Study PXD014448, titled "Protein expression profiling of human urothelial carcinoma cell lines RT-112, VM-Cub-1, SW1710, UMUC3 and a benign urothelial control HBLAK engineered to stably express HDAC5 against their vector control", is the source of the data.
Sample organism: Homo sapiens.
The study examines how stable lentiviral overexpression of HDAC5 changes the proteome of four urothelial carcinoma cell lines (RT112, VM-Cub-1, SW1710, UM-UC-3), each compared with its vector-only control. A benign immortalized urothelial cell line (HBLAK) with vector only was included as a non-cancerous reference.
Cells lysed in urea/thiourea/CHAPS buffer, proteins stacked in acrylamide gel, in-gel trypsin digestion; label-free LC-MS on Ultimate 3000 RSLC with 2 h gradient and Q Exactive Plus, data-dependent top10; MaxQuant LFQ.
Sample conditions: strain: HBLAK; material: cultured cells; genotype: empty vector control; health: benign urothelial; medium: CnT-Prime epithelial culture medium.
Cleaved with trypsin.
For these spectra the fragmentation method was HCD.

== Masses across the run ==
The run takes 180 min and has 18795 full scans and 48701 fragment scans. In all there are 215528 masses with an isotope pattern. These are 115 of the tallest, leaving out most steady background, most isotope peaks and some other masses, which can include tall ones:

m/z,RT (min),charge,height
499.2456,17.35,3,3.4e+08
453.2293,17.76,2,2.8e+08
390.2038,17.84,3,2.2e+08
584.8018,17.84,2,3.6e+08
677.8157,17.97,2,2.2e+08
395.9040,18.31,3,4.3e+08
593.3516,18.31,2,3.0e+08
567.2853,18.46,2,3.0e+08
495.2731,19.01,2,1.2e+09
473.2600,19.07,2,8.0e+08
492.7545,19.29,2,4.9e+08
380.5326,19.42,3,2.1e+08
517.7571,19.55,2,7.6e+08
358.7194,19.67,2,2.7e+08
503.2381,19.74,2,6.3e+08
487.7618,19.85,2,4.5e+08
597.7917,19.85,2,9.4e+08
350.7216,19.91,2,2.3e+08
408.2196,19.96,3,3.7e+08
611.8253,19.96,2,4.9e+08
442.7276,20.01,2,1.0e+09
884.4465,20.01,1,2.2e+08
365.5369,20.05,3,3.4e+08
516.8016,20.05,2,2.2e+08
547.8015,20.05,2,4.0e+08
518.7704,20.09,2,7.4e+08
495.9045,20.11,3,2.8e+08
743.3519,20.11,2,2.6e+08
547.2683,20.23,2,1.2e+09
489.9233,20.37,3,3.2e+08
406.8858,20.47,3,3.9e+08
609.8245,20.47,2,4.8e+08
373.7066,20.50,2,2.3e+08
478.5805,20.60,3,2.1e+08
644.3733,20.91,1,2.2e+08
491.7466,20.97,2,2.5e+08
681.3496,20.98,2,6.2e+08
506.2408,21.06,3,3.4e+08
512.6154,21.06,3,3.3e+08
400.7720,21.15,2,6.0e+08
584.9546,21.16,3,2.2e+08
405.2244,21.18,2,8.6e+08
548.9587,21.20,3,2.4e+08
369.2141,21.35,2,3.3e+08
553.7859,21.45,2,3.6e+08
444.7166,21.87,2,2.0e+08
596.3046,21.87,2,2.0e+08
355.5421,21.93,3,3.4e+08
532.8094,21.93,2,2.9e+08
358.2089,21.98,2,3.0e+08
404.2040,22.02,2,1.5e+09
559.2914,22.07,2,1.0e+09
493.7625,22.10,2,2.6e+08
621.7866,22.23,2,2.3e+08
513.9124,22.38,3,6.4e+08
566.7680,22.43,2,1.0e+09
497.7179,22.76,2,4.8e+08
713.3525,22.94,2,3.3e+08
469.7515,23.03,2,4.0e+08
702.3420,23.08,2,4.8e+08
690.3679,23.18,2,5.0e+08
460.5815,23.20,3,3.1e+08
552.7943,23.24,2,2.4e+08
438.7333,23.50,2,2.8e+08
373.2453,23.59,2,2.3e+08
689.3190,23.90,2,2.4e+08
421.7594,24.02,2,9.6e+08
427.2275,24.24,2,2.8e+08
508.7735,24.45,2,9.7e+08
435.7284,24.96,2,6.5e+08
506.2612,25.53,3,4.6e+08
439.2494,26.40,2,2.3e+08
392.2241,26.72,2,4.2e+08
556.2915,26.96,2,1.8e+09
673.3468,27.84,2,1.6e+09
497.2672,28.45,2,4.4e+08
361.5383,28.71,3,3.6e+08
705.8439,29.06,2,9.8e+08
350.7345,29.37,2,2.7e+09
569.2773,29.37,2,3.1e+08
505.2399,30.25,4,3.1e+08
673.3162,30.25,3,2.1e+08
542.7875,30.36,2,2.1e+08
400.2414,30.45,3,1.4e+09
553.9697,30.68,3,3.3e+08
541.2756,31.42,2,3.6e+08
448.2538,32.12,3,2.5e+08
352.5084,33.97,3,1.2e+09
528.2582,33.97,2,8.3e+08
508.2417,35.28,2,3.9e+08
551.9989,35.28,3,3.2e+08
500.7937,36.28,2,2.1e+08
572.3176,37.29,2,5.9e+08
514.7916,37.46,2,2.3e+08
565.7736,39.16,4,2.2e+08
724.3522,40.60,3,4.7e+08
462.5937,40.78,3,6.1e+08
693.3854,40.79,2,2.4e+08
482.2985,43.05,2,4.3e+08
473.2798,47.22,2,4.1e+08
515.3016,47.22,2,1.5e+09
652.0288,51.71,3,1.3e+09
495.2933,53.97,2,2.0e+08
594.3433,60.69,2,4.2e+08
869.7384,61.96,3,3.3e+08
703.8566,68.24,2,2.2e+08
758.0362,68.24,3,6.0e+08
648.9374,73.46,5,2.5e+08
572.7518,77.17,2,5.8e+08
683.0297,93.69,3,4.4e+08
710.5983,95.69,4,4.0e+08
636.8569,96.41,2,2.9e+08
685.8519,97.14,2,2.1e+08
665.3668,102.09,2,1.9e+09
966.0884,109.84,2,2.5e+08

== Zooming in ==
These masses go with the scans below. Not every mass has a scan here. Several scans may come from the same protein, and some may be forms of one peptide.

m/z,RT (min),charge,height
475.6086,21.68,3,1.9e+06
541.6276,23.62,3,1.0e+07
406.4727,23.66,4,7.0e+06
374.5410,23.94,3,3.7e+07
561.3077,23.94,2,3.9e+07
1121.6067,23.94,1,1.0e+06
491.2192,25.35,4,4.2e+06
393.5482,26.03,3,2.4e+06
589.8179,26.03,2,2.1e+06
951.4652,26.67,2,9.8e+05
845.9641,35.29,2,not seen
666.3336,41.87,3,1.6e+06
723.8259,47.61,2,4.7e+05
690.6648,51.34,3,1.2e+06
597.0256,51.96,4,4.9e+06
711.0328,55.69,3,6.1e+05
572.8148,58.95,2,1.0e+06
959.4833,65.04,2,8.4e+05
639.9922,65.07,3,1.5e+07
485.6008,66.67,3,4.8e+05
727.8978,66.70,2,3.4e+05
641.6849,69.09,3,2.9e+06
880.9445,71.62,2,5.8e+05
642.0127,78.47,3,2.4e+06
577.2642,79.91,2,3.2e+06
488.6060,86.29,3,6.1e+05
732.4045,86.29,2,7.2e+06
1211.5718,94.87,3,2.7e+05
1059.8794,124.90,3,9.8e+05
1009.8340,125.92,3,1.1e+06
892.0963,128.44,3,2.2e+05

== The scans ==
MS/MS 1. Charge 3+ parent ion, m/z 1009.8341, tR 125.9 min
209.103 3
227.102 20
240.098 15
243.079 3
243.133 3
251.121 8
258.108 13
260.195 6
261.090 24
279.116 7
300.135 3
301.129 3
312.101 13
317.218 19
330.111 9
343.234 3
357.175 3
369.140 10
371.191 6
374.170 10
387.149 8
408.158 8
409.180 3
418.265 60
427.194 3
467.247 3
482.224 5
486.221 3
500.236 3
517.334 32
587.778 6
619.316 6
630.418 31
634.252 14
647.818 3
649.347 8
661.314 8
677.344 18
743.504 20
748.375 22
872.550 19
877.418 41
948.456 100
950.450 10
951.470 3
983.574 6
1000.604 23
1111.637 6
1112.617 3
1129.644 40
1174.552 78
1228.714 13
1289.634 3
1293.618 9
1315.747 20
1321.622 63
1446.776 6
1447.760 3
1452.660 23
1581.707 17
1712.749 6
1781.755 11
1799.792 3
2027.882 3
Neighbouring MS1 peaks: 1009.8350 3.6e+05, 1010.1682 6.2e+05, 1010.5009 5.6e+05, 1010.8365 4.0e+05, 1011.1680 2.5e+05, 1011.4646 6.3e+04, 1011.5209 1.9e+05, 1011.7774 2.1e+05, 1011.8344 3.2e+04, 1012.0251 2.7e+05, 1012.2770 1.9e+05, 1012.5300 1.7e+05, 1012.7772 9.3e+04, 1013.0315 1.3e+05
Explained peaks: 209.103 -> HA internal, 227.102 -> PE internal, 240.098 -> EQ-H2O internal, 243.079 -> ME-H2O internal, 243.133 -> EI internal, 251.121 -> FM-CO internal, 258.108 -> EQ internal, 260.195 -> y2, 261.090 -> ME internal, 279.116 -> FM internal, 317.218 -> y3, 357.175 -> VEQ internal, 369.140 -> EQE-H2O internal, 371.191 -> QEI internal, 374.170 -> PEF internal, 387.149 -> EQE internal, 408.158 -> EFM internal, 409.180 -> HAEA internal, 418.265 -> y4, 427.194 -> b4, 486.221 -> VEQE internal, 500.236 -> EQEI internal, 517.334 -> y5, 587.778 -> b11^2, 619.316 -> PIHAEA internal, 630.418 -> y6, 634.252 -> PEFME internal, 649.347 -> a6, 661.314 -> b12^2, 677.344 -> b6, 743.504 -> y7, 748.375 -> b7, 872.550 -> y8, 877.418 -> b8, 948.456 -> b9, 983.574 -> y9-NH3, 1000.604 -> y9, 1111.637 -> y10-H2O, 1112.617 -> y10-NH3, 1129.644 -> y10, 1174.552 -> b11, 1228.714 -> y11, 1293.618 -> a12, 1315.747 -> y12, 1321.622 -> b12, 1446.776 -> y13, 1452.660 -> b13, 1581.707 -> b14, 1712.749 -> b15, 1781.755 -> b16-H2O, 1799.792 -> b16, 2027.882 -> b18
Peptide candidates: {"[-17.0265]-QFAPIHAEAPEFMEMSVEQEILVTGIK": "99%"}
Protein: ATP synthase F(1) complex subunit beta, mitochondrial (ATP5F1B, P06576)

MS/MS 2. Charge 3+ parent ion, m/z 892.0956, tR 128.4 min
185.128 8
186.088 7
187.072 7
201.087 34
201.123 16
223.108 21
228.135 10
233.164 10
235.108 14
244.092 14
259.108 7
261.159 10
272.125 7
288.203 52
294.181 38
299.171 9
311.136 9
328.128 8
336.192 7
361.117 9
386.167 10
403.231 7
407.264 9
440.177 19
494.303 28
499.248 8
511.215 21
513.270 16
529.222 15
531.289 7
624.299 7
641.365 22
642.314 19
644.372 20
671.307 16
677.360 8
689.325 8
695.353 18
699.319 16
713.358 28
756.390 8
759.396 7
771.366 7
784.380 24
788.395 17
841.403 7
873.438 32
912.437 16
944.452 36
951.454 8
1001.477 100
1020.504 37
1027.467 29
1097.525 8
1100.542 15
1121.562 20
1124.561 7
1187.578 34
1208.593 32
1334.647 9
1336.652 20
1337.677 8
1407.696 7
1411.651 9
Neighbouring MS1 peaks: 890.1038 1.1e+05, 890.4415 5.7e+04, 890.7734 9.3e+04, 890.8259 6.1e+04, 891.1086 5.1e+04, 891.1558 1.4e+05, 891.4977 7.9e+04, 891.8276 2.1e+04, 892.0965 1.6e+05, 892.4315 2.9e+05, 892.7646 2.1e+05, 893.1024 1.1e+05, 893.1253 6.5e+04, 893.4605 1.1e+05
Explained peaks: 185.128 -> AL internal, 187.072 -> b2, 201.087 -> AE internal, 201.123 -> SL internal, 233.164 -> LF-CO internal, 235.108 -> FS internal, 244.092 -> GAD internal, 261.159 -> LF internal, 272.125 -> AAE internal, 294.181 -> y2, 311.136 -> b4-H2O, 361.117 -> GGMD internal, 407.264 -> y3, 440.177 -> b5-H2O, 494.303 -> y4, 511.215 -> b6-H2O, 529.222 -> b6, 624.299 -> b7-H2O, 641.365 -> y5, 642.314 -> b7, 713.358 -> b8, 756.390 -> y6, 784.380 -> b9, 841.403 -> b10, 912.437 -> b11, 944.452 -> y8, 1001.477 -> y9, 1027.467 -> b12, 1100.542 -> y10, 1187.578 -> y11, 1334.647 -> y12
Peptide candidates: {"EGAAEALAAGADIAEFSVGGMDFSLFK": "99%"}
Protein: UDP-glucose:glycoprotein glucosyltransferase 1 (UGGT1, Q9NYU2)

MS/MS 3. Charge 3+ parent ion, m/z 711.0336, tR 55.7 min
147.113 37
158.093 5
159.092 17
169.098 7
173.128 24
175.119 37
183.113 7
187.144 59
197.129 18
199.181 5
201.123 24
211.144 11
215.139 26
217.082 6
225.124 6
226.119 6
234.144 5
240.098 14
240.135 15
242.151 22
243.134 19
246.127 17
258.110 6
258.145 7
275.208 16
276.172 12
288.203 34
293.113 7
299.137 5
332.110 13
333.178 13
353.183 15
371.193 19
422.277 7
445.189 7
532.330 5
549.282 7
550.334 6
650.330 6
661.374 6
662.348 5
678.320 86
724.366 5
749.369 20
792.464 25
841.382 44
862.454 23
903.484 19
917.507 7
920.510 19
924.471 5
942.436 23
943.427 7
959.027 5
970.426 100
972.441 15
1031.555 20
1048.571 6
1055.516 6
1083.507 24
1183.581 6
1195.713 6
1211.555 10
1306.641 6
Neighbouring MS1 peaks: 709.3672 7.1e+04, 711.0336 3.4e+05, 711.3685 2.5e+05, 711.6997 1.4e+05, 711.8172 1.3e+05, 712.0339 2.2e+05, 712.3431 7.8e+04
Explained peaks: 147.113 -> y1, 215.139 -> EL-CO internal, 225.124 -> EL-H2O internal, 240.098 -> EQ-H2O internal, 242.151 -> LQ internal, 243.134 -> EL internal, 258.110 -> EQ internal, 275.208 -> y2, 276.172 -> FK internal, 293.113 -> EY internal, 353.183 -> ELQ-H2O internal, 371.193 -> ELQ internal, 422.277 -> y3, 549.282 -> b4, 550.334 -> y4, 661.374 -> y5-H2O, 662.348 -> y5-NH3, 678.320 -> b5, 792.464 -> y6, 841.382 -> b6, 903.484 -> y7-NH3, 920.510 -> y7, 942.436 -> a7, 970.426 -> b7, 1031.555 -> y8-NH3, 1048.571 -> y8, 1055.516 -> a8, 1083.507 -> b8, 1183.581 -> a9, 1211.555 -> b9
Peptide candidates: {"[+57.0215]-RFSTEYELQQLEQFKK": "65%", "none of these": "35%"}
Protein: Aminopeptidase N (ANPEP, P15144), if the peptide is right

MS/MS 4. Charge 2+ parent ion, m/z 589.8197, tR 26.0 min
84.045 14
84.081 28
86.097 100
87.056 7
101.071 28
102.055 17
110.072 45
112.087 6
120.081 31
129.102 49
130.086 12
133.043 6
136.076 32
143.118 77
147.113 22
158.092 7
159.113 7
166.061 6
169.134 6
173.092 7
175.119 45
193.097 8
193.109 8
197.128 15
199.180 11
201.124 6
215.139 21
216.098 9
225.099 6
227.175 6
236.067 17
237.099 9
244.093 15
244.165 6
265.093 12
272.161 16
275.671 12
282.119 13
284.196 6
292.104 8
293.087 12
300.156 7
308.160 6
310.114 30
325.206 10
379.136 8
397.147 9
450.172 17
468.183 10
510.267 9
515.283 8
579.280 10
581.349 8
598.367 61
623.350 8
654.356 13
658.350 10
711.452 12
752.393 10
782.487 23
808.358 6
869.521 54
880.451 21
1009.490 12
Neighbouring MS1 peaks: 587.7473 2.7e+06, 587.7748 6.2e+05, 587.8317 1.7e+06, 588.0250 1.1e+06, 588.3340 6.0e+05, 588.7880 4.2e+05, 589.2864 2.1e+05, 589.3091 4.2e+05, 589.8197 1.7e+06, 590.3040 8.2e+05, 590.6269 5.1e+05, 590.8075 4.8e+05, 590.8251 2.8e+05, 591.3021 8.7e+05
Explained peaks: 86.097 -> immonium L/I, 87.056 -> immonium N, 110.072 -> immonium H, 112.087 -> immonium R-NH3, 158.092 -> y1-NH3, 175.119 -> y1, 272.161 -> SAI internal, 282.119 -> a2, 292.104 -> b2-H2O, 310.114 -> b2, 379.136 -> b3-H2O, 397.147 -> b3, 450.172 -> b4-H2O, 468.183 -> b4, 598.367 -> y5, 711.452 -> y6, 782.487 -> y7, 869.521 -> y8
Peptide candidates: {"DH[+57.0215]SAIPVINR": "40%", "[+57.0215]-DHSAIPVINR": "30%", "none of these": "30%"}
Same sequence; the site is what is uncertain.
Protein: Aminopeptidase N (ANPEP, P15144), if the peptide is right

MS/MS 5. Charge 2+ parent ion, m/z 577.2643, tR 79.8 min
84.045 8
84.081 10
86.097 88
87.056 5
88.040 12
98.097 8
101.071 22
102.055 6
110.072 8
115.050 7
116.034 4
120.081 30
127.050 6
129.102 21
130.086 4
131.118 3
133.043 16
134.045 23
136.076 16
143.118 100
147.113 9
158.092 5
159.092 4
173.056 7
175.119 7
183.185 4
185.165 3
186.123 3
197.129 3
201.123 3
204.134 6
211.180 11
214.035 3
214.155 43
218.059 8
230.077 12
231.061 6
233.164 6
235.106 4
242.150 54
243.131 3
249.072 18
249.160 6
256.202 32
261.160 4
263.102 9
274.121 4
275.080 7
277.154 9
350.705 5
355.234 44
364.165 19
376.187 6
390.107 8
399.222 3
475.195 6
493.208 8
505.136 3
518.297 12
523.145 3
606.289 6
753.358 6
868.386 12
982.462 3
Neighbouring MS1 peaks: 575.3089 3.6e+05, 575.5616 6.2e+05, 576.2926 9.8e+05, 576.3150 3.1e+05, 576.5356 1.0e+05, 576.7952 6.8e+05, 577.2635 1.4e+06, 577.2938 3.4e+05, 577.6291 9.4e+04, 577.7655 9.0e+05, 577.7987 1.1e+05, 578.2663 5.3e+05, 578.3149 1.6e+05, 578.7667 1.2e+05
Explained peaks: 86.097 -> immonium L/I, 87.056 -> GG-CO internal, 88.040 -> immonium D, 101.071 -> a1, 115.050 -> GG internal, 116.034 -> y1-H2O, 133.043 -> immonium C(cam), 134.045 -> y1, 136.076 -> immonium Y, 173.056 -> GD internal, 214.155 -> a2, 218.059 -> C[+57.0215]G internal, 230.077 -> GGD internal, 231.061 -> y2-H2O, 242.150 -> b2, 249.072 -> y2, 249.160 -> LY-CO internal, 274.121 -> LC[+57.0215] internal, 275.080 -> C[+57.0215]GG internal, 277.154 -> LY internal, 355.234 -> b3, 390.107 -> C[+57.0215]GGD internal, 505.136 -> y5-H2O, 518.297 -> b4, 523.145 -> y5
Peptide candidates: {"[+57.0215]-ALLYLC[+57.0215]GGDD": "75%", "none of these": "25%"}
Protein: Annexin A2 (ANXA2, P07355) (or a close relative), if the peptide is right

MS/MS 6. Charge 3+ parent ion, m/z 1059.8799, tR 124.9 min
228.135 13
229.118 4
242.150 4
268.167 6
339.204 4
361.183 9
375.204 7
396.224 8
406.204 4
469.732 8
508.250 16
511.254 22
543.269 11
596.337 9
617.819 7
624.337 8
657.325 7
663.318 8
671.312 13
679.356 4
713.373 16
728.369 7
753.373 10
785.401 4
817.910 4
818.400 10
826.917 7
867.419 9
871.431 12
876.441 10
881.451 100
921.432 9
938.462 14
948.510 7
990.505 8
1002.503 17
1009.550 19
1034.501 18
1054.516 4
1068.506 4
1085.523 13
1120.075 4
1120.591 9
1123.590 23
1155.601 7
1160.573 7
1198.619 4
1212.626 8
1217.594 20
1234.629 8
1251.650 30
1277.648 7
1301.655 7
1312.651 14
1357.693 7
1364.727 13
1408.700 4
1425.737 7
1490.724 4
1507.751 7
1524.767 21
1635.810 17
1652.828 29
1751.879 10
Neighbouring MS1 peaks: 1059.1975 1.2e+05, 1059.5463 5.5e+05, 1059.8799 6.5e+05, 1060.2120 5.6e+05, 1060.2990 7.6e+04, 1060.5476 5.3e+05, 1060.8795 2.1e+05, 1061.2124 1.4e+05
Explained peaks: 228.135 -> VQ internal, 229.118 -> b2, 242.150 -> IQ internal, 339.204 -> b3-H2O, 361.183 -> y3, 396.224 -> b4-H2O, 469.732 -> b9-H2O^2, 508.250 -> y4, 511.254 -> b5-H2O, 543.269 -> b10-H2O^2, 617.819 -> y10-NH3^2, 624.337 -> b6-H2O, 657.325 -> b12^2, 671.312 -> y5, 753.373 -> b7-H2O, 817.910 -> y13-H2O^2, 818.400 -> y13-NH3^2, 826.917 -> y13^2, 867.419 -> b8-H2O, 876.441 -> y14^2, 881.451 -> y7, 938.462 -> b9-H2O, 1009.550 -> y8, 1085.523 -> b10-H2O, 1123.590 -> y9, 1198.619 -> b11-H2O, 1234.629 -> y10-NH3, 1251.650 -> y10, 1364.727 -> y11, 1408.700 -> b13-H2O, 1507.751 -> b14-H2O, 1524.767 -> y12, 1635.810 -> b15-H2O, 1652.828 -> y13, 1751.879 -> y14
Peptide candidates: {"EVKGDLENAFLN[-17.0265]LVQC[+57.0215]IQNKPLYFADR": "40%", "EVKGDLEN[-17.0265]AFLNLVQC[+57.0215]IQNKPLYFADR": "30%", "none of these": "30%"}
Same sequence; the site is what is uncertain.
Protein: Annexin A2 (ANXA2, P07355), if the peptide is right

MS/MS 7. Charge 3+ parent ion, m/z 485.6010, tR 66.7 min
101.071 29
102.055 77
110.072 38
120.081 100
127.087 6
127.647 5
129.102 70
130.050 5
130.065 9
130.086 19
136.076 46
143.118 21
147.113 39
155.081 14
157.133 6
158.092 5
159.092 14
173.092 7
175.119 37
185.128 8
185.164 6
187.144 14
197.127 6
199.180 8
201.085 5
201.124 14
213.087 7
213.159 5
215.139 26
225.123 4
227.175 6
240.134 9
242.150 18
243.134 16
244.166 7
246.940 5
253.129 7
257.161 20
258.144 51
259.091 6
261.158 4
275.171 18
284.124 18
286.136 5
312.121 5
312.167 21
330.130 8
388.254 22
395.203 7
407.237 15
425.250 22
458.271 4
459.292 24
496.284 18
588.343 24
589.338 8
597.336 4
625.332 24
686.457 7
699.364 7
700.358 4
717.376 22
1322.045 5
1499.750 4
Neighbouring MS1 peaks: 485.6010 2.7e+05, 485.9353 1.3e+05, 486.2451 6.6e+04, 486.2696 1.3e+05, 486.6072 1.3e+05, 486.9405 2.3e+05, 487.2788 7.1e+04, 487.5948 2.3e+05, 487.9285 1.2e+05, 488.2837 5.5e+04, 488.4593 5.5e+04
Explained peaks: 101.071 -> immonium Q, 102.055 -> immonium E, 129.102 -> y1-H2O, 130.086 -> y1-NH3, 147.113 -> y1, 240.134 -> b2-H2O, 257.161 -> y2-H2O, 258.144 -> b2, 275.171 -> y2, 312.121 -> EEA-H2O internal, 330.130 -> EEA internal, 388.254 -> y3, 425.250 -> b4-H2O, 459.292 -> y4, 699.364 -> y6-H2O, 717.376 -> y6
Peptide candidates: {"KEKGPTPEEAIQK": "99%"}
Protein: Charged multivesicular body protein 4a (CHMP4A, Q9BY43)

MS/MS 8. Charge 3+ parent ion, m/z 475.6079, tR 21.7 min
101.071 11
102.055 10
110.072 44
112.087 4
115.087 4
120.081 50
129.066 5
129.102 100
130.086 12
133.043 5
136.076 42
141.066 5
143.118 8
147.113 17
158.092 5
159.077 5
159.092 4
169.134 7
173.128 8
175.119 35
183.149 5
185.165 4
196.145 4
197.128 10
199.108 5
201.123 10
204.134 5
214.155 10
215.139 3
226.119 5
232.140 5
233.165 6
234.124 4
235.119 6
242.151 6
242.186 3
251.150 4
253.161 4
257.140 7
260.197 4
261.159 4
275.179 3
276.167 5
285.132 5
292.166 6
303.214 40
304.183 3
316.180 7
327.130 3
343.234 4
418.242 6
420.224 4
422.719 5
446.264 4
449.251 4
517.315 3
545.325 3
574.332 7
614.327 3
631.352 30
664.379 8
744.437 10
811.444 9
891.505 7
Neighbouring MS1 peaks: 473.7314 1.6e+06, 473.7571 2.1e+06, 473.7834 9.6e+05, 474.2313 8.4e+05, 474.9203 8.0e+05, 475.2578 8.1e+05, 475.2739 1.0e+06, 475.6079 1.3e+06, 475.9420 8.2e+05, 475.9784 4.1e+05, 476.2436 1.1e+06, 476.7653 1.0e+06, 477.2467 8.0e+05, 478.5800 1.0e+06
Explained peaks: 101.071 -> immonium Q, 112.087 -> immonium R-NH3, 158.092 -> y1-NH3, 175.119 -> y1, 197.128 -> a2, 232.140 -> y2, 316.180 -> y7^2, 517.315 -> y5, 574.332 -> y6, 614.327 -> y7-NH3, 631.352 -> y7, 744.437 -> y8
Peptide candidates: {"[-17.0265]-QLRRGSLGGALTGR": "98%"}
Protein: Microtubule-associated serine/threonine-protein kinase 4 (MAST4, O15021)

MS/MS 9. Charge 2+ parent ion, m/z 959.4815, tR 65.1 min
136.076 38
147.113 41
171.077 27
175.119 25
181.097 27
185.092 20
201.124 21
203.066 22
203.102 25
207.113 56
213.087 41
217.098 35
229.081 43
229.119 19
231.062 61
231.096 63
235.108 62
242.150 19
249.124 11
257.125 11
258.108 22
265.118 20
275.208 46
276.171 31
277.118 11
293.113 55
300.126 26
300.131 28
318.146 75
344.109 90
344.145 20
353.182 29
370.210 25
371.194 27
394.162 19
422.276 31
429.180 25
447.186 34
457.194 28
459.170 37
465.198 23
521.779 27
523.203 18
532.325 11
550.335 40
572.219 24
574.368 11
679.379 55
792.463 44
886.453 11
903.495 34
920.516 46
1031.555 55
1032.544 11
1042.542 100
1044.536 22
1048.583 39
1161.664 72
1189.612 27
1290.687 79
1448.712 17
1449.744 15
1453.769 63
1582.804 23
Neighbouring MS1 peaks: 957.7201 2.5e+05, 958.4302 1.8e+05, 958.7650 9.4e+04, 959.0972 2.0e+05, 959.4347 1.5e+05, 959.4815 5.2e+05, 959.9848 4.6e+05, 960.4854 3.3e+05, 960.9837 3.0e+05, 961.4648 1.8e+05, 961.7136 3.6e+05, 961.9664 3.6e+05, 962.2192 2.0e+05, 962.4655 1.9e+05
Explained peaks: 136.076 -> immonium Y, 147.113 -> y1, 203.102 -> TE-CO internal, 207.113 -> a2, 213.087 -> TE-H2O internal, 217.098 -> b2-H2O, 231.096 -> TE internal, 235.108 -> b2, 242.150 -> LQ internal, 257.125 -> QQ internal, 258.108 -> EQ internal, 265.118 -> EY-CO internal, 275.208 -> y2, 276.171 -> FK internal, 293.113 -> EY internal, 318.146 -> b3-H2O, 353.182 -> ELQ-H2O internal, 370.210 -> LQQ internal, 371.194 -> ELQ internal, 394.162 -> TEY internal, 422.276 -> y3, 447.186 -> b4-H2O, 465.198 -> b4, 523.203 -> TEYE internal, 532.325 -> y4-H2O, 550.335 -> y4, 679.379 -> y5, 792.463 -> y6, 903.495 -> y7-NH3, 920.516 -> y7, 1031.555 -> y8-NH3, 1048.583 -> y8, 1161.664 -> y9, 1453.769 -> y11, 1582.804 -> y12
Peptide candidates: {"FSTEYELQQLEQFKK": "99%"}
Protein: Aminopeptidase N (ANPEP, P15144)

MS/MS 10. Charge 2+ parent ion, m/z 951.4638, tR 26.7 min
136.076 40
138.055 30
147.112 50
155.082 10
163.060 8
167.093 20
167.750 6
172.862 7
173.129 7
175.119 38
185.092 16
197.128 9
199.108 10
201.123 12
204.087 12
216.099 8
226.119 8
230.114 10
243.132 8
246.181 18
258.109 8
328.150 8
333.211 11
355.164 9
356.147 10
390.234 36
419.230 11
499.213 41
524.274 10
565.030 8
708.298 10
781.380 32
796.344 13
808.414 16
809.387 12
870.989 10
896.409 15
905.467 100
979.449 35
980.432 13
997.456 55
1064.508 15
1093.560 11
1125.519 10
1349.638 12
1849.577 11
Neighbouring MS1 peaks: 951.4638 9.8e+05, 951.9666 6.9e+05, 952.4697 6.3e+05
Explained peaks: 136.076 -> immonium Y, 147.112 -> y1, 173.129 -> a2, 185.092 -> PS internal, 199.108 -> TP internal, 201.123 -> b2, 243.132 -> LE internal, 246.181 -> y2, 333.211 -> y3, 390.234 -> y4, 781.380 -> a7, 808.414 -> y8, 809.387 -> b7, 896.409 -> b8, 905.467 -> y9, 979.449 -> b9-H2O, 997.456 -> b9, 1093.560 -> y11, 1349.638 -> b13
Peptide candidates: {"LSLEGDH[+57.0215]STPPSAYGSVK": "40%", "[+57.0215]-LSLEGDHSTPPSAYGSVK": "30%", "none of these": "30%"}
Same sequence; the site is what is uncertain.
Protein: Annexin A2 (ANXA2, P07355) (or a close relative), if the peptide is right

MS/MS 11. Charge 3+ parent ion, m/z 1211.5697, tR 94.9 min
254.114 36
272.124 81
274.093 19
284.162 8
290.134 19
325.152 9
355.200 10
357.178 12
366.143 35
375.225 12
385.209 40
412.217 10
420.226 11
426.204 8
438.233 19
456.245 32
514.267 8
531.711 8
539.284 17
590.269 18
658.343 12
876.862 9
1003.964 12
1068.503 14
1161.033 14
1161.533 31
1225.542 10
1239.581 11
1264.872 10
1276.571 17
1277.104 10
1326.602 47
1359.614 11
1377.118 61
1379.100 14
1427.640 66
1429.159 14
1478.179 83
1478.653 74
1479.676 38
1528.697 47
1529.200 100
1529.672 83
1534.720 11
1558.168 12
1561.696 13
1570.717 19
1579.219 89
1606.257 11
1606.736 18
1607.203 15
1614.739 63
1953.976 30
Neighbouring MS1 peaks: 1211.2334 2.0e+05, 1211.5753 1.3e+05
Explained peaks: 272.124 -> b3-H2O, 290.134 -> b3, 385.209 -> b4-H2O, 456.245 -> b5-H2O, 590.269 -> y5, 658.343 -> b7-H2O, 1161.033 -> y20^2, 1161.533 -> y20^2 13C, 1225.542 -> y21^2, 1326.602 -> y23^2, 1377.118 -> y24^2, 1427.640 -> y25^2, 1478.179 -> y26^2, 1528.697 -> y27^2, 1529.200 -> y27^2 13C, 1570.717 -> y28-NH3^2, 1579.219 -> y28^2, 1614.739 -> y29^2
Peptide candidates: {"TTSIATTTTTTTESVEEVVREVC[+57.0215]SEQAETGPC[+57.0215]R with an M+2 precursor": "90%"}
Protein: Amyloid-beta precursor protein (APP, P05067)

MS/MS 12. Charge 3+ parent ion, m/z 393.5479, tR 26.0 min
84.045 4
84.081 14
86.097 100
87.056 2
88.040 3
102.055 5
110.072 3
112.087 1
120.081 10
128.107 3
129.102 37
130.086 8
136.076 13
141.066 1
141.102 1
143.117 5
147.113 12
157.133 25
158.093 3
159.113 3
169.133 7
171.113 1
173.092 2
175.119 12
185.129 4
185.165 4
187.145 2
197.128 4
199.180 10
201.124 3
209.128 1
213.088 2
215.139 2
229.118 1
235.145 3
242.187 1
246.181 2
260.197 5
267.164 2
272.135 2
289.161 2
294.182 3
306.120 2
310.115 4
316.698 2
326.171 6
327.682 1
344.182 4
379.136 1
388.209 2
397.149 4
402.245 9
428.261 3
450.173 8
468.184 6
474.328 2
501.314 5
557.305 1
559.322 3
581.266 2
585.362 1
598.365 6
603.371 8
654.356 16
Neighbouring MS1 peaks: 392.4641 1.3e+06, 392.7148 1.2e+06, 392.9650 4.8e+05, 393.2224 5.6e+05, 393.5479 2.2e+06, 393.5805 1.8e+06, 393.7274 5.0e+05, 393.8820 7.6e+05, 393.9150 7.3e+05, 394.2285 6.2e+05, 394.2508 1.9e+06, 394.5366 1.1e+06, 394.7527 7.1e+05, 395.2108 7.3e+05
Explained peaks: 86.097 -> immonium L/I, 87.056 -> immonium N, 88.040 -> immonium D, 110.072 -> immonium H, 112.087 -> immonium R-NH3, 158.093 -> y1-NH3, 175.119 -> y1, 272.135 -> y2-NH3, 289.161 -> y2, 310.115 -> b2, 379.136 -> b3-H2O, 397.149 -> b3, 402.245 -> y3, 450.173 -> b4-H2O, 468.184 -> b4, 501.314 -> y4, 581.266 -> b5, 598.365 -> y5
Peptide candidates: {"[+57.0215]-DHSAIPVINR": "50%", "DH[+57.0215]SAIPVINR": "25%", "none of these": "25%"}
Same sequence; the site is what is uncertain.
Protein: Aminopeptidase N (ANPEP, P15144), if the peptide is right

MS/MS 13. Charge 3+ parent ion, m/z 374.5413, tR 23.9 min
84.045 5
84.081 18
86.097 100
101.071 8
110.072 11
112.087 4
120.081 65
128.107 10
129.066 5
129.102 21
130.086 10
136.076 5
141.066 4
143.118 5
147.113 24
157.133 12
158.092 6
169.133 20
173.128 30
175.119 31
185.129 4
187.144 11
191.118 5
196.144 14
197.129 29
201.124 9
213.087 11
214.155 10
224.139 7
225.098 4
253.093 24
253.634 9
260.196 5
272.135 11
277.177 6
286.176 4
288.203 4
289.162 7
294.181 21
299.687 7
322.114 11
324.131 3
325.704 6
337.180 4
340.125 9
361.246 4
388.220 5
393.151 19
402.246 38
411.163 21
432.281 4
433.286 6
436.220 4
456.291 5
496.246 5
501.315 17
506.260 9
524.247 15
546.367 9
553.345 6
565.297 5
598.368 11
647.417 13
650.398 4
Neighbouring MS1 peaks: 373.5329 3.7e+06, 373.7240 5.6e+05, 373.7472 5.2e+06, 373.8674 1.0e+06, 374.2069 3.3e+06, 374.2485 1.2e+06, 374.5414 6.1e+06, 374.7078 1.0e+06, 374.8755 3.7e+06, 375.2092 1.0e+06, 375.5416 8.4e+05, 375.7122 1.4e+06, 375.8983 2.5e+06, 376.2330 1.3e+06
Explained peaks: 86.097 -> immonium L/I, 110.072 -> immonium H, 112.087 -> immonium R-NH3, 157.133 -> AI-CO internal, 158.092 -> y1-NH3, 169.133 -> PV-CO internal, 175.119 -> y1, 185.129 -> AI internal, 197.129 -> PV internal, 225.098 -> a2, 253.093 -> b2, 272.135 -> y2-NH3, 289.162 -> y2, 299.687 -> y5^2, 322.114 -> b3-H2O, 340.125 -> b3, 393.151 -> b4-H2O, 402.246 -> y3, 411.163 -> b4, 501.315 -> y4, 524.247 -> b5, 598.368 -> y5
Peptide candidates: {"DHSAIPVINR": "99%"}
Protein: Aminopeptidase N (ANPEP, P15144)

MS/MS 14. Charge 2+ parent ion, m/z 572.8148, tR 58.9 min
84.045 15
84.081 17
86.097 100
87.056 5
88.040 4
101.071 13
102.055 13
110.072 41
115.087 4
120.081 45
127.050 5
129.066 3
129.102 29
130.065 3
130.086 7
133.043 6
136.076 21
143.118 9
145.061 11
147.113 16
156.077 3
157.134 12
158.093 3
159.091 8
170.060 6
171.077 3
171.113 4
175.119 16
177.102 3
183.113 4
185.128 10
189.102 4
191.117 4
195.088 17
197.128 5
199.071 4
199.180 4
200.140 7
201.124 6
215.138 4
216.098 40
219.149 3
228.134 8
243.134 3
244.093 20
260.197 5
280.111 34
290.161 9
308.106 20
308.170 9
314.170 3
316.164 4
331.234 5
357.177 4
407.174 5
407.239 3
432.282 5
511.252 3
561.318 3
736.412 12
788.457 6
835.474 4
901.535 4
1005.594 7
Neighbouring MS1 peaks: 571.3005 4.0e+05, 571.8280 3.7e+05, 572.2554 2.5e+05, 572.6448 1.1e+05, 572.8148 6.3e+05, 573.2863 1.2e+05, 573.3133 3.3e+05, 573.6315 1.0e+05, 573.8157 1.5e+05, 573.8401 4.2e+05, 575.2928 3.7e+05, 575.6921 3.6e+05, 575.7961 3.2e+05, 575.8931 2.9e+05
Explained peaks: 84.045 -> immonium E-H2O, 84.081 -> immonium K-NH3, 86.097 -> immonium L/I, 87.056 -> immonium N, 88.040 -> immonium D, 102.055 -> immonium E, 129.102 -> y1-H2O, 130.086 -> y1-NH3, 145.061 -> a1, 147.113 -> y1, 216.098 -> a2, 244.093 -> b2, 260.197 -> y2, 331.234 -> y3, 357.177 -> b3, 432.282 -> y4, 561.318 -> y5, 788.457 -> y7, 901.535 -> y8
Peptide candidates: {"[+57.0215]-DALNIETAIK": "65%", "none of these": "35%"}
Protein: Annexin A2 (ANXA2, P07355) (or a close relative), if the peptide is right

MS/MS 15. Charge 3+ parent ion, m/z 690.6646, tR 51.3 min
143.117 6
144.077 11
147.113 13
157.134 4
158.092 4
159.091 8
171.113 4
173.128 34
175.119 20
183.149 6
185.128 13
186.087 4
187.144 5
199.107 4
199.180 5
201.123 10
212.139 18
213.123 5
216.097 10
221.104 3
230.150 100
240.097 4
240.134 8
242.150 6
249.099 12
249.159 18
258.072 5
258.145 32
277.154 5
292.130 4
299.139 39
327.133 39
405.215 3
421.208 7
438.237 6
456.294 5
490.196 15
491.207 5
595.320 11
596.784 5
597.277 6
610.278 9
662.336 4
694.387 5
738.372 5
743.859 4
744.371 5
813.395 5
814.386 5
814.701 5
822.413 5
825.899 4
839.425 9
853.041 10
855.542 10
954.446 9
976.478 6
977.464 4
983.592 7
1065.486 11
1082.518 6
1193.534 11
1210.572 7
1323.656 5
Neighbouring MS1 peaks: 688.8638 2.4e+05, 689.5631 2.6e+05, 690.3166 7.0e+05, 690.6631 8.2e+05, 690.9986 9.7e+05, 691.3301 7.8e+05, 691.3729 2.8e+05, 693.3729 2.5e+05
Explained peaks: 147.113 -> y1, 230.150 -> a2, 240.134 -> b2-H2O, 258.145 -> b2, 405.215 -> YIQ internal, 421.208 -> b3, 438.237 -> y3, 490.196 -> YYY internal, 596.784 -> y10-H2O^2, 597.277 -> y10-NH3^2, 610.278 -> y5, 662.336 -> y11^2, 738.372 -> y6, 743.859 -> y12^2, 822.413 -> y7-NH3, 839.425 -> y7, 954.446 -> y8, 1065.486 -> y9-NH3, 1082.518 -> y9, 1193.534 -> y10-NH3, 1210.572 -> y10, 1323.656 -> y11
Peptide candidates: {"[+57.0215]-SLYYYIQQDTKGDYQK": "70%", "none of these": "30%"}
Protein: Annexin A2 (ANXA2, P07355) (or a close relative), if the peptide is right

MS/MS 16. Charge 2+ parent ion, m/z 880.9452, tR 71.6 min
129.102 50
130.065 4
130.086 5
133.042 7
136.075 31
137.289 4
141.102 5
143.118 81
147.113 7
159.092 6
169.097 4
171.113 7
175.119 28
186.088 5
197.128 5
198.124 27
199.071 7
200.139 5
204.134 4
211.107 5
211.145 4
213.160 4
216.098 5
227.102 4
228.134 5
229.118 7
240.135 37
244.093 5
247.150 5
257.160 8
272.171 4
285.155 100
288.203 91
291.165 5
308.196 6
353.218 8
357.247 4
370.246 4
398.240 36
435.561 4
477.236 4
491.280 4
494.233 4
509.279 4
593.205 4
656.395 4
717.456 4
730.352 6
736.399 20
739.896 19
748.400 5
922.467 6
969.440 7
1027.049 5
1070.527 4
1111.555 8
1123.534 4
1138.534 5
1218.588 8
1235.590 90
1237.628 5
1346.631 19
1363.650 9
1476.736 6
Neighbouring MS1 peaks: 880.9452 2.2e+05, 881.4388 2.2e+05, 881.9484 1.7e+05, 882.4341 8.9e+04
Explained peaks: 136.075 -> immonium Y, 143.118 -> a1, 171.113 -> b1, 175.119 -> y1, 200.139 -> NI-CO internal, 228.134 -> NI internal, 229.118 -> DI internal, 257.160 -> a2, 285.155 -> b2, 288.203 -> y2, 370.246 -> a3, 398.240 -> b3, 730.352 -> y13-NH3^2, 736.399 -> y6, 922.467 -> y8, 1138.534 -> y10, 1235.590 -> y11, 1346.631 -> y12-NH3, 1363.650 -> y12, 1476.736 -> y13
Peptide candidates: {"[+57.0215]-LNIQPSEADYAVDIR": "85%", "none of these": "15%"}
Protein: UDP-glucose:glycoprotein glucosyltransferase 1 (UGGT1, Q9NYU2)

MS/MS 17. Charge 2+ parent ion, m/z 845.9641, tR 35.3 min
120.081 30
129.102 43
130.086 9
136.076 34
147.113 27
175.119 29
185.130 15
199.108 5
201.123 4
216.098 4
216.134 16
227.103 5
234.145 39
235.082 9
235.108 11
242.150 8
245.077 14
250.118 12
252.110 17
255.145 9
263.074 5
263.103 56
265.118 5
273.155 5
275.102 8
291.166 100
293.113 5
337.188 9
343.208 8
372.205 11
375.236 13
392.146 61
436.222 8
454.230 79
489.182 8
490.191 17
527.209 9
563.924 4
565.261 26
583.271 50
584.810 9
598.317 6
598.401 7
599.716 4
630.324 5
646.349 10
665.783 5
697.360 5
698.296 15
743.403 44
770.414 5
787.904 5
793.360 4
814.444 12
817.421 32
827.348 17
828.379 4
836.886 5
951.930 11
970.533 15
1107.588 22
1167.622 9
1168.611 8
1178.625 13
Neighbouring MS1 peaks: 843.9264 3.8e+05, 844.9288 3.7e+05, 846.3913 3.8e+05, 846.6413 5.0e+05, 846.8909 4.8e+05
Explained peaks: 175.119 -> y1, 185.130 -> b2, 255.145 -> y2-NH3, 343.208 -> y3, 697.360 -> y13^2, 770.414 -> y7, 970.533 -> y9, 1107.588 -> y10, 1178.625 -> y11
Peptide candidates: {"LALSQAHSLVQAEAPR": "90%"}
Protein: Mitochondrial import inner membrane translocase subunit Tim29 (TIMM29, Q9BSF4)

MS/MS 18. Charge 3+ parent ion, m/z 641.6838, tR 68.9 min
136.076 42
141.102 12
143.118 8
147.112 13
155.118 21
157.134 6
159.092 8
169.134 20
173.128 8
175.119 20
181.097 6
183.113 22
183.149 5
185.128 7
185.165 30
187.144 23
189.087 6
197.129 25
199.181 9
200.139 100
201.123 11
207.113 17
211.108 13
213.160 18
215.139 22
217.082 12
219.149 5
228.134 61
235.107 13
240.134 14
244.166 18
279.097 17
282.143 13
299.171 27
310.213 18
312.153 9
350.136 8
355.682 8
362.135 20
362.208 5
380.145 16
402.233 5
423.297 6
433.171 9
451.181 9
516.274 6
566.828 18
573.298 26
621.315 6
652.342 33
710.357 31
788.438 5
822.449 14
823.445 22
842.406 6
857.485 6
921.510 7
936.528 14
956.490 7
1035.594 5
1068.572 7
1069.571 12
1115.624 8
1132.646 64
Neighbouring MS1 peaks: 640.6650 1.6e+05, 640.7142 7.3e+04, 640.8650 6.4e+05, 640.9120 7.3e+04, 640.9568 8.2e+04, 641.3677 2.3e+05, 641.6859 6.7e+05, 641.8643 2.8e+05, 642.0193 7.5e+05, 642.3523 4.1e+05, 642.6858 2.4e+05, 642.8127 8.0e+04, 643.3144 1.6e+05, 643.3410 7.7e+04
Explained peaks: 136.076 -> immonium Y, 147.112 -> y1, 157.134 -> LA-CO internal, 169.134 -> PV-CO internal, 185.128 -> LA internal, 185.165 -> VL-CO internal, 187.144 -> TL-CO internal, 189.087 -> DT-CO internal, 197.129 -> PV internal, 200.139 -> a2, 207.113 -> AY-CO internal, 211.108 -> b2-NH3, 213.160 -> VL internal, 215.139 -> TL internal, 217.082 -> DT internal, 228.134 -> b2, 235.107 -> AY internal, 279.097 -> YD internal, 282.143 -> b3-NH3, 299.171 -> b3, 310.213 -> LPV internal, 350.136 -> AYD internal, 355.682 -> y7^2, 362.135 -> YDT-H2O internal, 380.145 -> YDT internal, 402.233 -> y4, 423.297 -> LPVL internal, 451.181 -> AYDT internal, 516.274 -> y5, 566.828 -> y11^2, 573.298 -> y6, 710.357 -> y7, 823.445 -> y8, 936.528 -> y9, 1035.594 -> y10, 1115.624 -> y11-NH3, 1132.646 -> y11
Peptide candidates: {"NLAYDTLPVLIHGNGPTK": "99%"}
Protein: Procollagen-lysine,2-oxoglutarate 5-dioxygenase 1 (PLOD1, Q02809)

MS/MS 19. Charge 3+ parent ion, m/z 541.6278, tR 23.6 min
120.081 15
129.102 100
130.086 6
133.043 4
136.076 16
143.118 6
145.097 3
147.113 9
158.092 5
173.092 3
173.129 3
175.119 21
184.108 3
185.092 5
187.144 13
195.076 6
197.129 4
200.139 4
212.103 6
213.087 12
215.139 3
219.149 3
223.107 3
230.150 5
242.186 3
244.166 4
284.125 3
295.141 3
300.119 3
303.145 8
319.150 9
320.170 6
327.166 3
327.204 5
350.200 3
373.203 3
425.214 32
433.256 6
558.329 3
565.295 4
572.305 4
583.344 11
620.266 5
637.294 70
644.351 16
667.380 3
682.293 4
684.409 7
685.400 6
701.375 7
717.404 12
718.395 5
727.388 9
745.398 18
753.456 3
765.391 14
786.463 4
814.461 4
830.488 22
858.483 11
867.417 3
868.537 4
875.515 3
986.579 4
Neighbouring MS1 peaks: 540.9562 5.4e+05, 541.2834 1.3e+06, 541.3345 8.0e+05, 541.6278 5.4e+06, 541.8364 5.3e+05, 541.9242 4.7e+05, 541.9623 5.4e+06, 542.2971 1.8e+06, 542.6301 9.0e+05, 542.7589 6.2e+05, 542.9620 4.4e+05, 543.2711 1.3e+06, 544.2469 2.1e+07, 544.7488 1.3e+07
Explained peaks: 136.076 -> immonium Y, 158.092 -> y1-NH3, 175.119 -> y1, 184.108 -> PN-CO internal, 185.092 -> PD-CO internal, 187.144 -> TL-CO internal, 197.129 -> TL-H2O internal, 212.103 -> PN internal, 213.087 -> PD internal, 215.139 -> TL internal, 242.186 -> LK internal, 300.119 -> PDS internal, 303.145 -> b2-NH3, 319.150 -> y5^2, 320.170 -> b2, 373.203 -> b6^2, 425.214 -> y3, 433.256 -> b3, 620.266 -> y5-NH3, 637.294 -> y5, 644.351 -> b5, 717.404 -> a6, 727.388 -> b6-H2O, 745.398 -> b6, 765.391 -> y6, 830.488 -> a7, 858.483 -> b7, 986.579 -> b8
Peptide candidates: {"YRLPNTLKPDSYR": "99%"}
Protein: Aminopeptidase N (ANPEP, P15144)

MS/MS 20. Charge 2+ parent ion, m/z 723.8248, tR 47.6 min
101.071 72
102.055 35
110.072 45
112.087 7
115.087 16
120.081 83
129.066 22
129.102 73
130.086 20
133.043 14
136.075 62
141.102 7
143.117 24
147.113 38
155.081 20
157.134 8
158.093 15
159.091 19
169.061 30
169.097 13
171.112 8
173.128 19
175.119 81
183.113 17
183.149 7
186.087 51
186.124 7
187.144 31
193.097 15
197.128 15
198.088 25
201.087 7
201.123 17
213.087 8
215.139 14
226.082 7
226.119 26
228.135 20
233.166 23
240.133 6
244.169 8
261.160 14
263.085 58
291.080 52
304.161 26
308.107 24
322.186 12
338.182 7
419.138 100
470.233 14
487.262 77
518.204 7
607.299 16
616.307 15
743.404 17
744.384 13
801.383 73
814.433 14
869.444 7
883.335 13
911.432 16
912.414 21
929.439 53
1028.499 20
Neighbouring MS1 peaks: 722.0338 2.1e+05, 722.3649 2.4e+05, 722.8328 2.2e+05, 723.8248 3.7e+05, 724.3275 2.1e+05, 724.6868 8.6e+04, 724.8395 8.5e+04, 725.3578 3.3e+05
Explained peaks: 101.071 -> immonium Q, 102.055 -> immonium E, 112.087 -> immonium R-NH3, 120.081 -> immonium F, 158.093 -> y1-NH3, 175.119 -> y1, 186.087 -> QG internal, 226.119 -> PQ internal, 228.135 -> QV internal, 263.085 -> a2, 291.080 -> b2, 419.138 -> b3, 470.233 -> y4-NH3, 487.262 -> y4, 518.204 -> b4, 616.307 -> y5, 801.383 -> y7, 911.432 -> y8-H2O, 912.414 -> y8-NH3, 929.439 -> y8
Peptide candidates: {"C[+39.9949]FQVQGQEPQSR": "75%", "none of these": "25%"}
Protein: C-type mannose receptor 2 (MRC2, Q9UBG0), if the peptide is right

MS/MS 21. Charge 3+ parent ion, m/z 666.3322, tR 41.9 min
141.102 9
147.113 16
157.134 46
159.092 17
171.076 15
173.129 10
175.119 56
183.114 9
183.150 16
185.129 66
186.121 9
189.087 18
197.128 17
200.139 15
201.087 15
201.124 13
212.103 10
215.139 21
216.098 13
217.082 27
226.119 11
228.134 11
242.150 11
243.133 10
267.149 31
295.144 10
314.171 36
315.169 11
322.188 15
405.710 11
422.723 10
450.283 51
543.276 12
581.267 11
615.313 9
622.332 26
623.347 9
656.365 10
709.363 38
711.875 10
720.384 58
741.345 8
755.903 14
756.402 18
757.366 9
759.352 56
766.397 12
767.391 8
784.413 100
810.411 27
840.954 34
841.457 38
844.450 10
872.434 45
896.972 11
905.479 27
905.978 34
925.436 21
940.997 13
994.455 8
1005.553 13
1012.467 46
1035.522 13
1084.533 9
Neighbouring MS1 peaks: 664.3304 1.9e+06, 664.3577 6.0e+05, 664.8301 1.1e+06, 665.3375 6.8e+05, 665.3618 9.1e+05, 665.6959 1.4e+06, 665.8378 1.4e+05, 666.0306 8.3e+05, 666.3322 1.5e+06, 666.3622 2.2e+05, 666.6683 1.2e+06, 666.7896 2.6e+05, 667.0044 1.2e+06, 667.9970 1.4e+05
Explained peaks: 147.113 -> y1, 189.087 -> a2, 217.082 -> b2, 405.710 -> y7^2, 450.283 -> y3, 543.276 -> DLEK[+57.0215] internal, 622.332 -> y5, 709.363 -> y6, 741.345 -> b6-H2O, 759.352 -> b6, 810.411 -> y7, 872.434 -> b7, 925.436 -> y8, 994.455 -> y9-H2O, 1012.467 -> y9
Peptide candidates: {"TDLEK[+57.0215]DIISDTSGDFRK": "50%", "TDLE[+57.0215]KDIISDTSGDFRK": "10%", "[+57.0215]-TDLEKDIISDTSGDFRK": "5%", "TDLEKD[+57.0215]IISDTSGDFRK": "5%", "none of these": "30%"}
Same sequence; the site is what is uncertain.
Protein: Annexin A2 (ANXA2, P07355) (or a close relative), if the peptide is right

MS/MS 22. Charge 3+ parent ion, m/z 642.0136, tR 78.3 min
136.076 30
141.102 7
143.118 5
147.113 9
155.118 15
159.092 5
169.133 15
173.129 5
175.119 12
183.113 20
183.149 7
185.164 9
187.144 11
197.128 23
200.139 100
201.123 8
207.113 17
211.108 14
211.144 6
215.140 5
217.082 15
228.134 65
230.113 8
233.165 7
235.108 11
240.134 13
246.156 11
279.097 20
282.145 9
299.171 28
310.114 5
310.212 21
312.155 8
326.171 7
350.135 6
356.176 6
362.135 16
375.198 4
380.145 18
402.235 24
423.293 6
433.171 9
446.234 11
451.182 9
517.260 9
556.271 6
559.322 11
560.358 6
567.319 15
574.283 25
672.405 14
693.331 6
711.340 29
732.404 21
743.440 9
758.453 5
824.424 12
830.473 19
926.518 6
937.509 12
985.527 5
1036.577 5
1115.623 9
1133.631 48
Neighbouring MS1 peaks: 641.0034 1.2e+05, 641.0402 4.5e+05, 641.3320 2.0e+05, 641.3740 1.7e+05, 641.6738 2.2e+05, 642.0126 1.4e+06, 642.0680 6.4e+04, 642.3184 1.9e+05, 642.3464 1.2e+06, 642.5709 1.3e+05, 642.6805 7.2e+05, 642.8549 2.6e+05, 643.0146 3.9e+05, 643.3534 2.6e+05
Compared with scan 18, this peptide measures about 0.99 Da heavier. The peaks in common include scan 18's b2, b3, y1 and y4. Moved by the same mass, divided by the ion's charge: that scan's y5 to 517.260, y6 to 574.283, y7 to 711.340, y7^2 to 356.176, y8 to 824.424.
Explained peaks: 136.076 -> immonium Y, 147.113 -> y1, 169.133 -> PV-CO internal, 183.149 -> LP-CO internal, 187.144 -> TL-CO internal, 197.128 -> PV internal, 200.139 -> a2, 207.113 -> AY-CO internal, 211.108 -> b2-NH3, 211.144 -> LP internal, 215.140 -> TL internal, 217.082 -> DT internal, 228.134 -> b2, 235.108 -> AY internal, 279.097 -> YD internal, 282.145 -> b3-NH3, 299.171 -> b3, 310.114 -> HGN[+0.9840] internal, 310.212 -> LPV internal, 350.135 -> AYD internal, 356.176 -> y7^2, 362.135 -> YDT-H2O internal, 380.145 -> YDT internal, 402.235 -> y4, 423.293 -> LPVL internal, 451.182 -> AYDT internal, 517.260 -> y5, 556.271 -> y6-H2O, 560.358 -> PVLIH internal, 567.319 -> y11^2, 574.283 -> y6, 693.331 -> y7-H2O, 711.340 -> y7, 824.424 -> y8, 937.509 -> y9, 1036.577 -> y10, 1115.623 -> y11-H2O, 1133.631 -> y11
Peptide candidates: {"NLAYDTLPVLIHGN[+0.9840]GPTK": "99%"}
Protein: Procollagen-lysine,2-oxoglutarate 5-dioxygenase 1 (PLOD1, Q02809)

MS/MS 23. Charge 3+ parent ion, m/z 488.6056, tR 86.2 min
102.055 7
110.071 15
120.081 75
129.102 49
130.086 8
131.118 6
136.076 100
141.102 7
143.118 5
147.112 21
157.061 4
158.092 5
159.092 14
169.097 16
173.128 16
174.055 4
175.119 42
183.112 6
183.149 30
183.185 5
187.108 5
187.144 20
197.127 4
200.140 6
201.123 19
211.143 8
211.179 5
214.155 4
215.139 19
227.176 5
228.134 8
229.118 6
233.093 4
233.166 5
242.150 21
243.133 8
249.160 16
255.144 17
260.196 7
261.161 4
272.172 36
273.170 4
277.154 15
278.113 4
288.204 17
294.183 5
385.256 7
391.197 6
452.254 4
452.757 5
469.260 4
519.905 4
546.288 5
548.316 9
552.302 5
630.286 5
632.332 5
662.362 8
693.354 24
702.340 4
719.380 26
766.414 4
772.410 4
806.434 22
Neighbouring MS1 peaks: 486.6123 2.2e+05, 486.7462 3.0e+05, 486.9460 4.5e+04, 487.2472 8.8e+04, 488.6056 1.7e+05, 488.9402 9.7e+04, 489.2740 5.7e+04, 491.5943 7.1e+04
Explained peaks: 136.076 -> immonium Y, 158.092 -> y1-NH3, 175.119 -> y1, 214.155 -> a2, 242.150 -> b2, 255.144 -> y2-NH3, 272.172 -> y2, 385.256 -> y3, 391.197 -> LNY internal, 452.254 -> b4-NH3, 548.316 -> y4, 662.362 -> y5, 719.380 -> y6
Peptide candidates: {"LQLNYLGNYIPR": "99%"}
Protein: Procollagen-lysine,2-oxoglutarate 5-dioxygenase 1 (PLOD1, Q02809)

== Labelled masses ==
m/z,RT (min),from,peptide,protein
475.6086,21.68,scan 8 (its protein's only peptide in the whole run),[-17.0265]-QLRRGSLGGALTGR,MAST4 (rests on one peptide)
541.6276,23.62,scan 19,YRLPNTLKPDSYR,ANPEP
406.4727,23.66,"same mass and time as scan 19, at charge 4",YRLPNTLKPDSYR,ANPEP
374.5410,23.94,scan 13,DHSAIPVINR,ANPEP
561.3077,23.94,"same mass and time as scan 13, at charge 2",DHSAIPVINR,ANPEP
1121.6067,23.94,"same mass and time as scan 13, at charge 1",DHSAIPVINR,ANPEP
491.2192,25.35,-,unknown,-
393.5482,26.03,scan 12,[+57.0215]-DHSAIPVINR (only a guess),"ANPEP, if the peptide is right"
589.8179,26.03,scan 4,DH[+57.0215]SAIPVINR (only a guess),"ANPEP, if the peptide is right"
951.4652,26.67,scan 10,LSLEGDH[+57.0215]STPPSAYGSVK (only a guess),"ANXA2 (or a close relative), if the peptide is right"
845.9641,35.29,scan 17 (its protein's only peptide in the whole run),LALSQAHSLVQAEAPR,TIMM29 (rests on one peptide)
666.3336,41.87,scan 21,TDLEK[+57.0215]DIISDTSGDFRK (uncertain),"ANXA2 (or a close relative), if the peptide is right"
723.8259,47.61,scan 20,C[+39.9949]FQVQGQEPQSR (uncertain),"MRC2, if the peptide is right"
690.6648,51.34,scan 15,[+57.0215]-SLYYYIQQDTKGDYQK (uncertain),"ANXA2 (or a close relative), if the peptide is right"
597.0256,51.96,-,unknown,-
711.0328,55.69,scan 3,[+57.0215]-RFSTEYELQQLEQFKK (uncertain),"ANPEP, if the peptide is right"
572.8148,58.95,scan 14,[+57.0215]-DALNIETAIK (uncertain),"ANXA2 (or a close relative), if the peptide is right"
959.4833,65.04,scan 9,FSTEYELQQLEQFKK,ANPEP
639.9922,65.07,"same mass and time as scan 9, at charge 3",FSTEYELQQLEQFKK,ANPEP
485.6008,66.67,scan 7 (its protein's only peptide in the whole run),KEKGPTPEEAIQK,CHMP4A (rests on one peptide)
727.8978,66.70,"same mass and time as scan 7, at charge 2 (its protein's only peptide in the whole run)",KEKGPTPEEAIQK,CHMP4A (rests on one peptide)
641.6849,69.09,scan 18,NLAYDTLPVLIHGNGPTK,PLOD1
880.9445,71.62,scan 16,[+57.0215]-LNIQPSEADYAVDIR,UGGT1
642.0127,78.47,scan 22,NLAYDTLPVLIHGN[+0.9840]GPTK,PLOD1
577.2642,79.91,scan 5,[+57.0215]-ALLYLC[+57.0215]GGDD (uncertain),"ANXA2 (or a close relative), if the peptide is right"
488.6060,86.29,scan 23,LQLNYLGNYIPR,PLOD1
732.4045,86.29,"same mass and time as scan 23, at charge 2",LQLNYLGNYIPR,PLOD1
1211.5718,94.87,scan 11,TTSIATTTTTTTESVEEVVREVC[+57.0215]SEQAETGPC[+57.0215]R with an M+2 precursor,APP
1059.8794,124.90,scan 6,EVKGDLENAFLN[-17.0265]LVQC[+57.0215]IQNKPLYFADR (only a guess),"ANXA2, if the peptide is right"
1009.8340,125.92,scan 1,[-17.0265]-QFAPIHAEAPEFMEMSVEQEILVTGIK,ATP5F1B
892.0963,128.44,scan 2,EGAAEALAAGADIAEFSVGGMDFSLFK,UGGT1

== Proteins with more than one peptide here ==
- Scans 2 and 16: 2 peptides of UDP-glucose:glycoprotein glucosyltransferase 1 (UGGT1, Q9NYU2). These scans cover residues 440-454 and 836-862 of its 1555 residues.
- Scans 9, 13 and 19: 3 peptides of Aminopeptidase N (ANPEP, P15144). These scans cover residues 74-86, 649-658 and 909-923 of its 967 residues. Scans 3, 4 and 12 may belong here too.
- Scans 18, 22 and 23: 2 peptides of Procollagen-lysine,2-oxoglutarate 5-dioxygenase 1 (PLOD1, Q02809). These scans cover residues 230-259 of its 727 residues.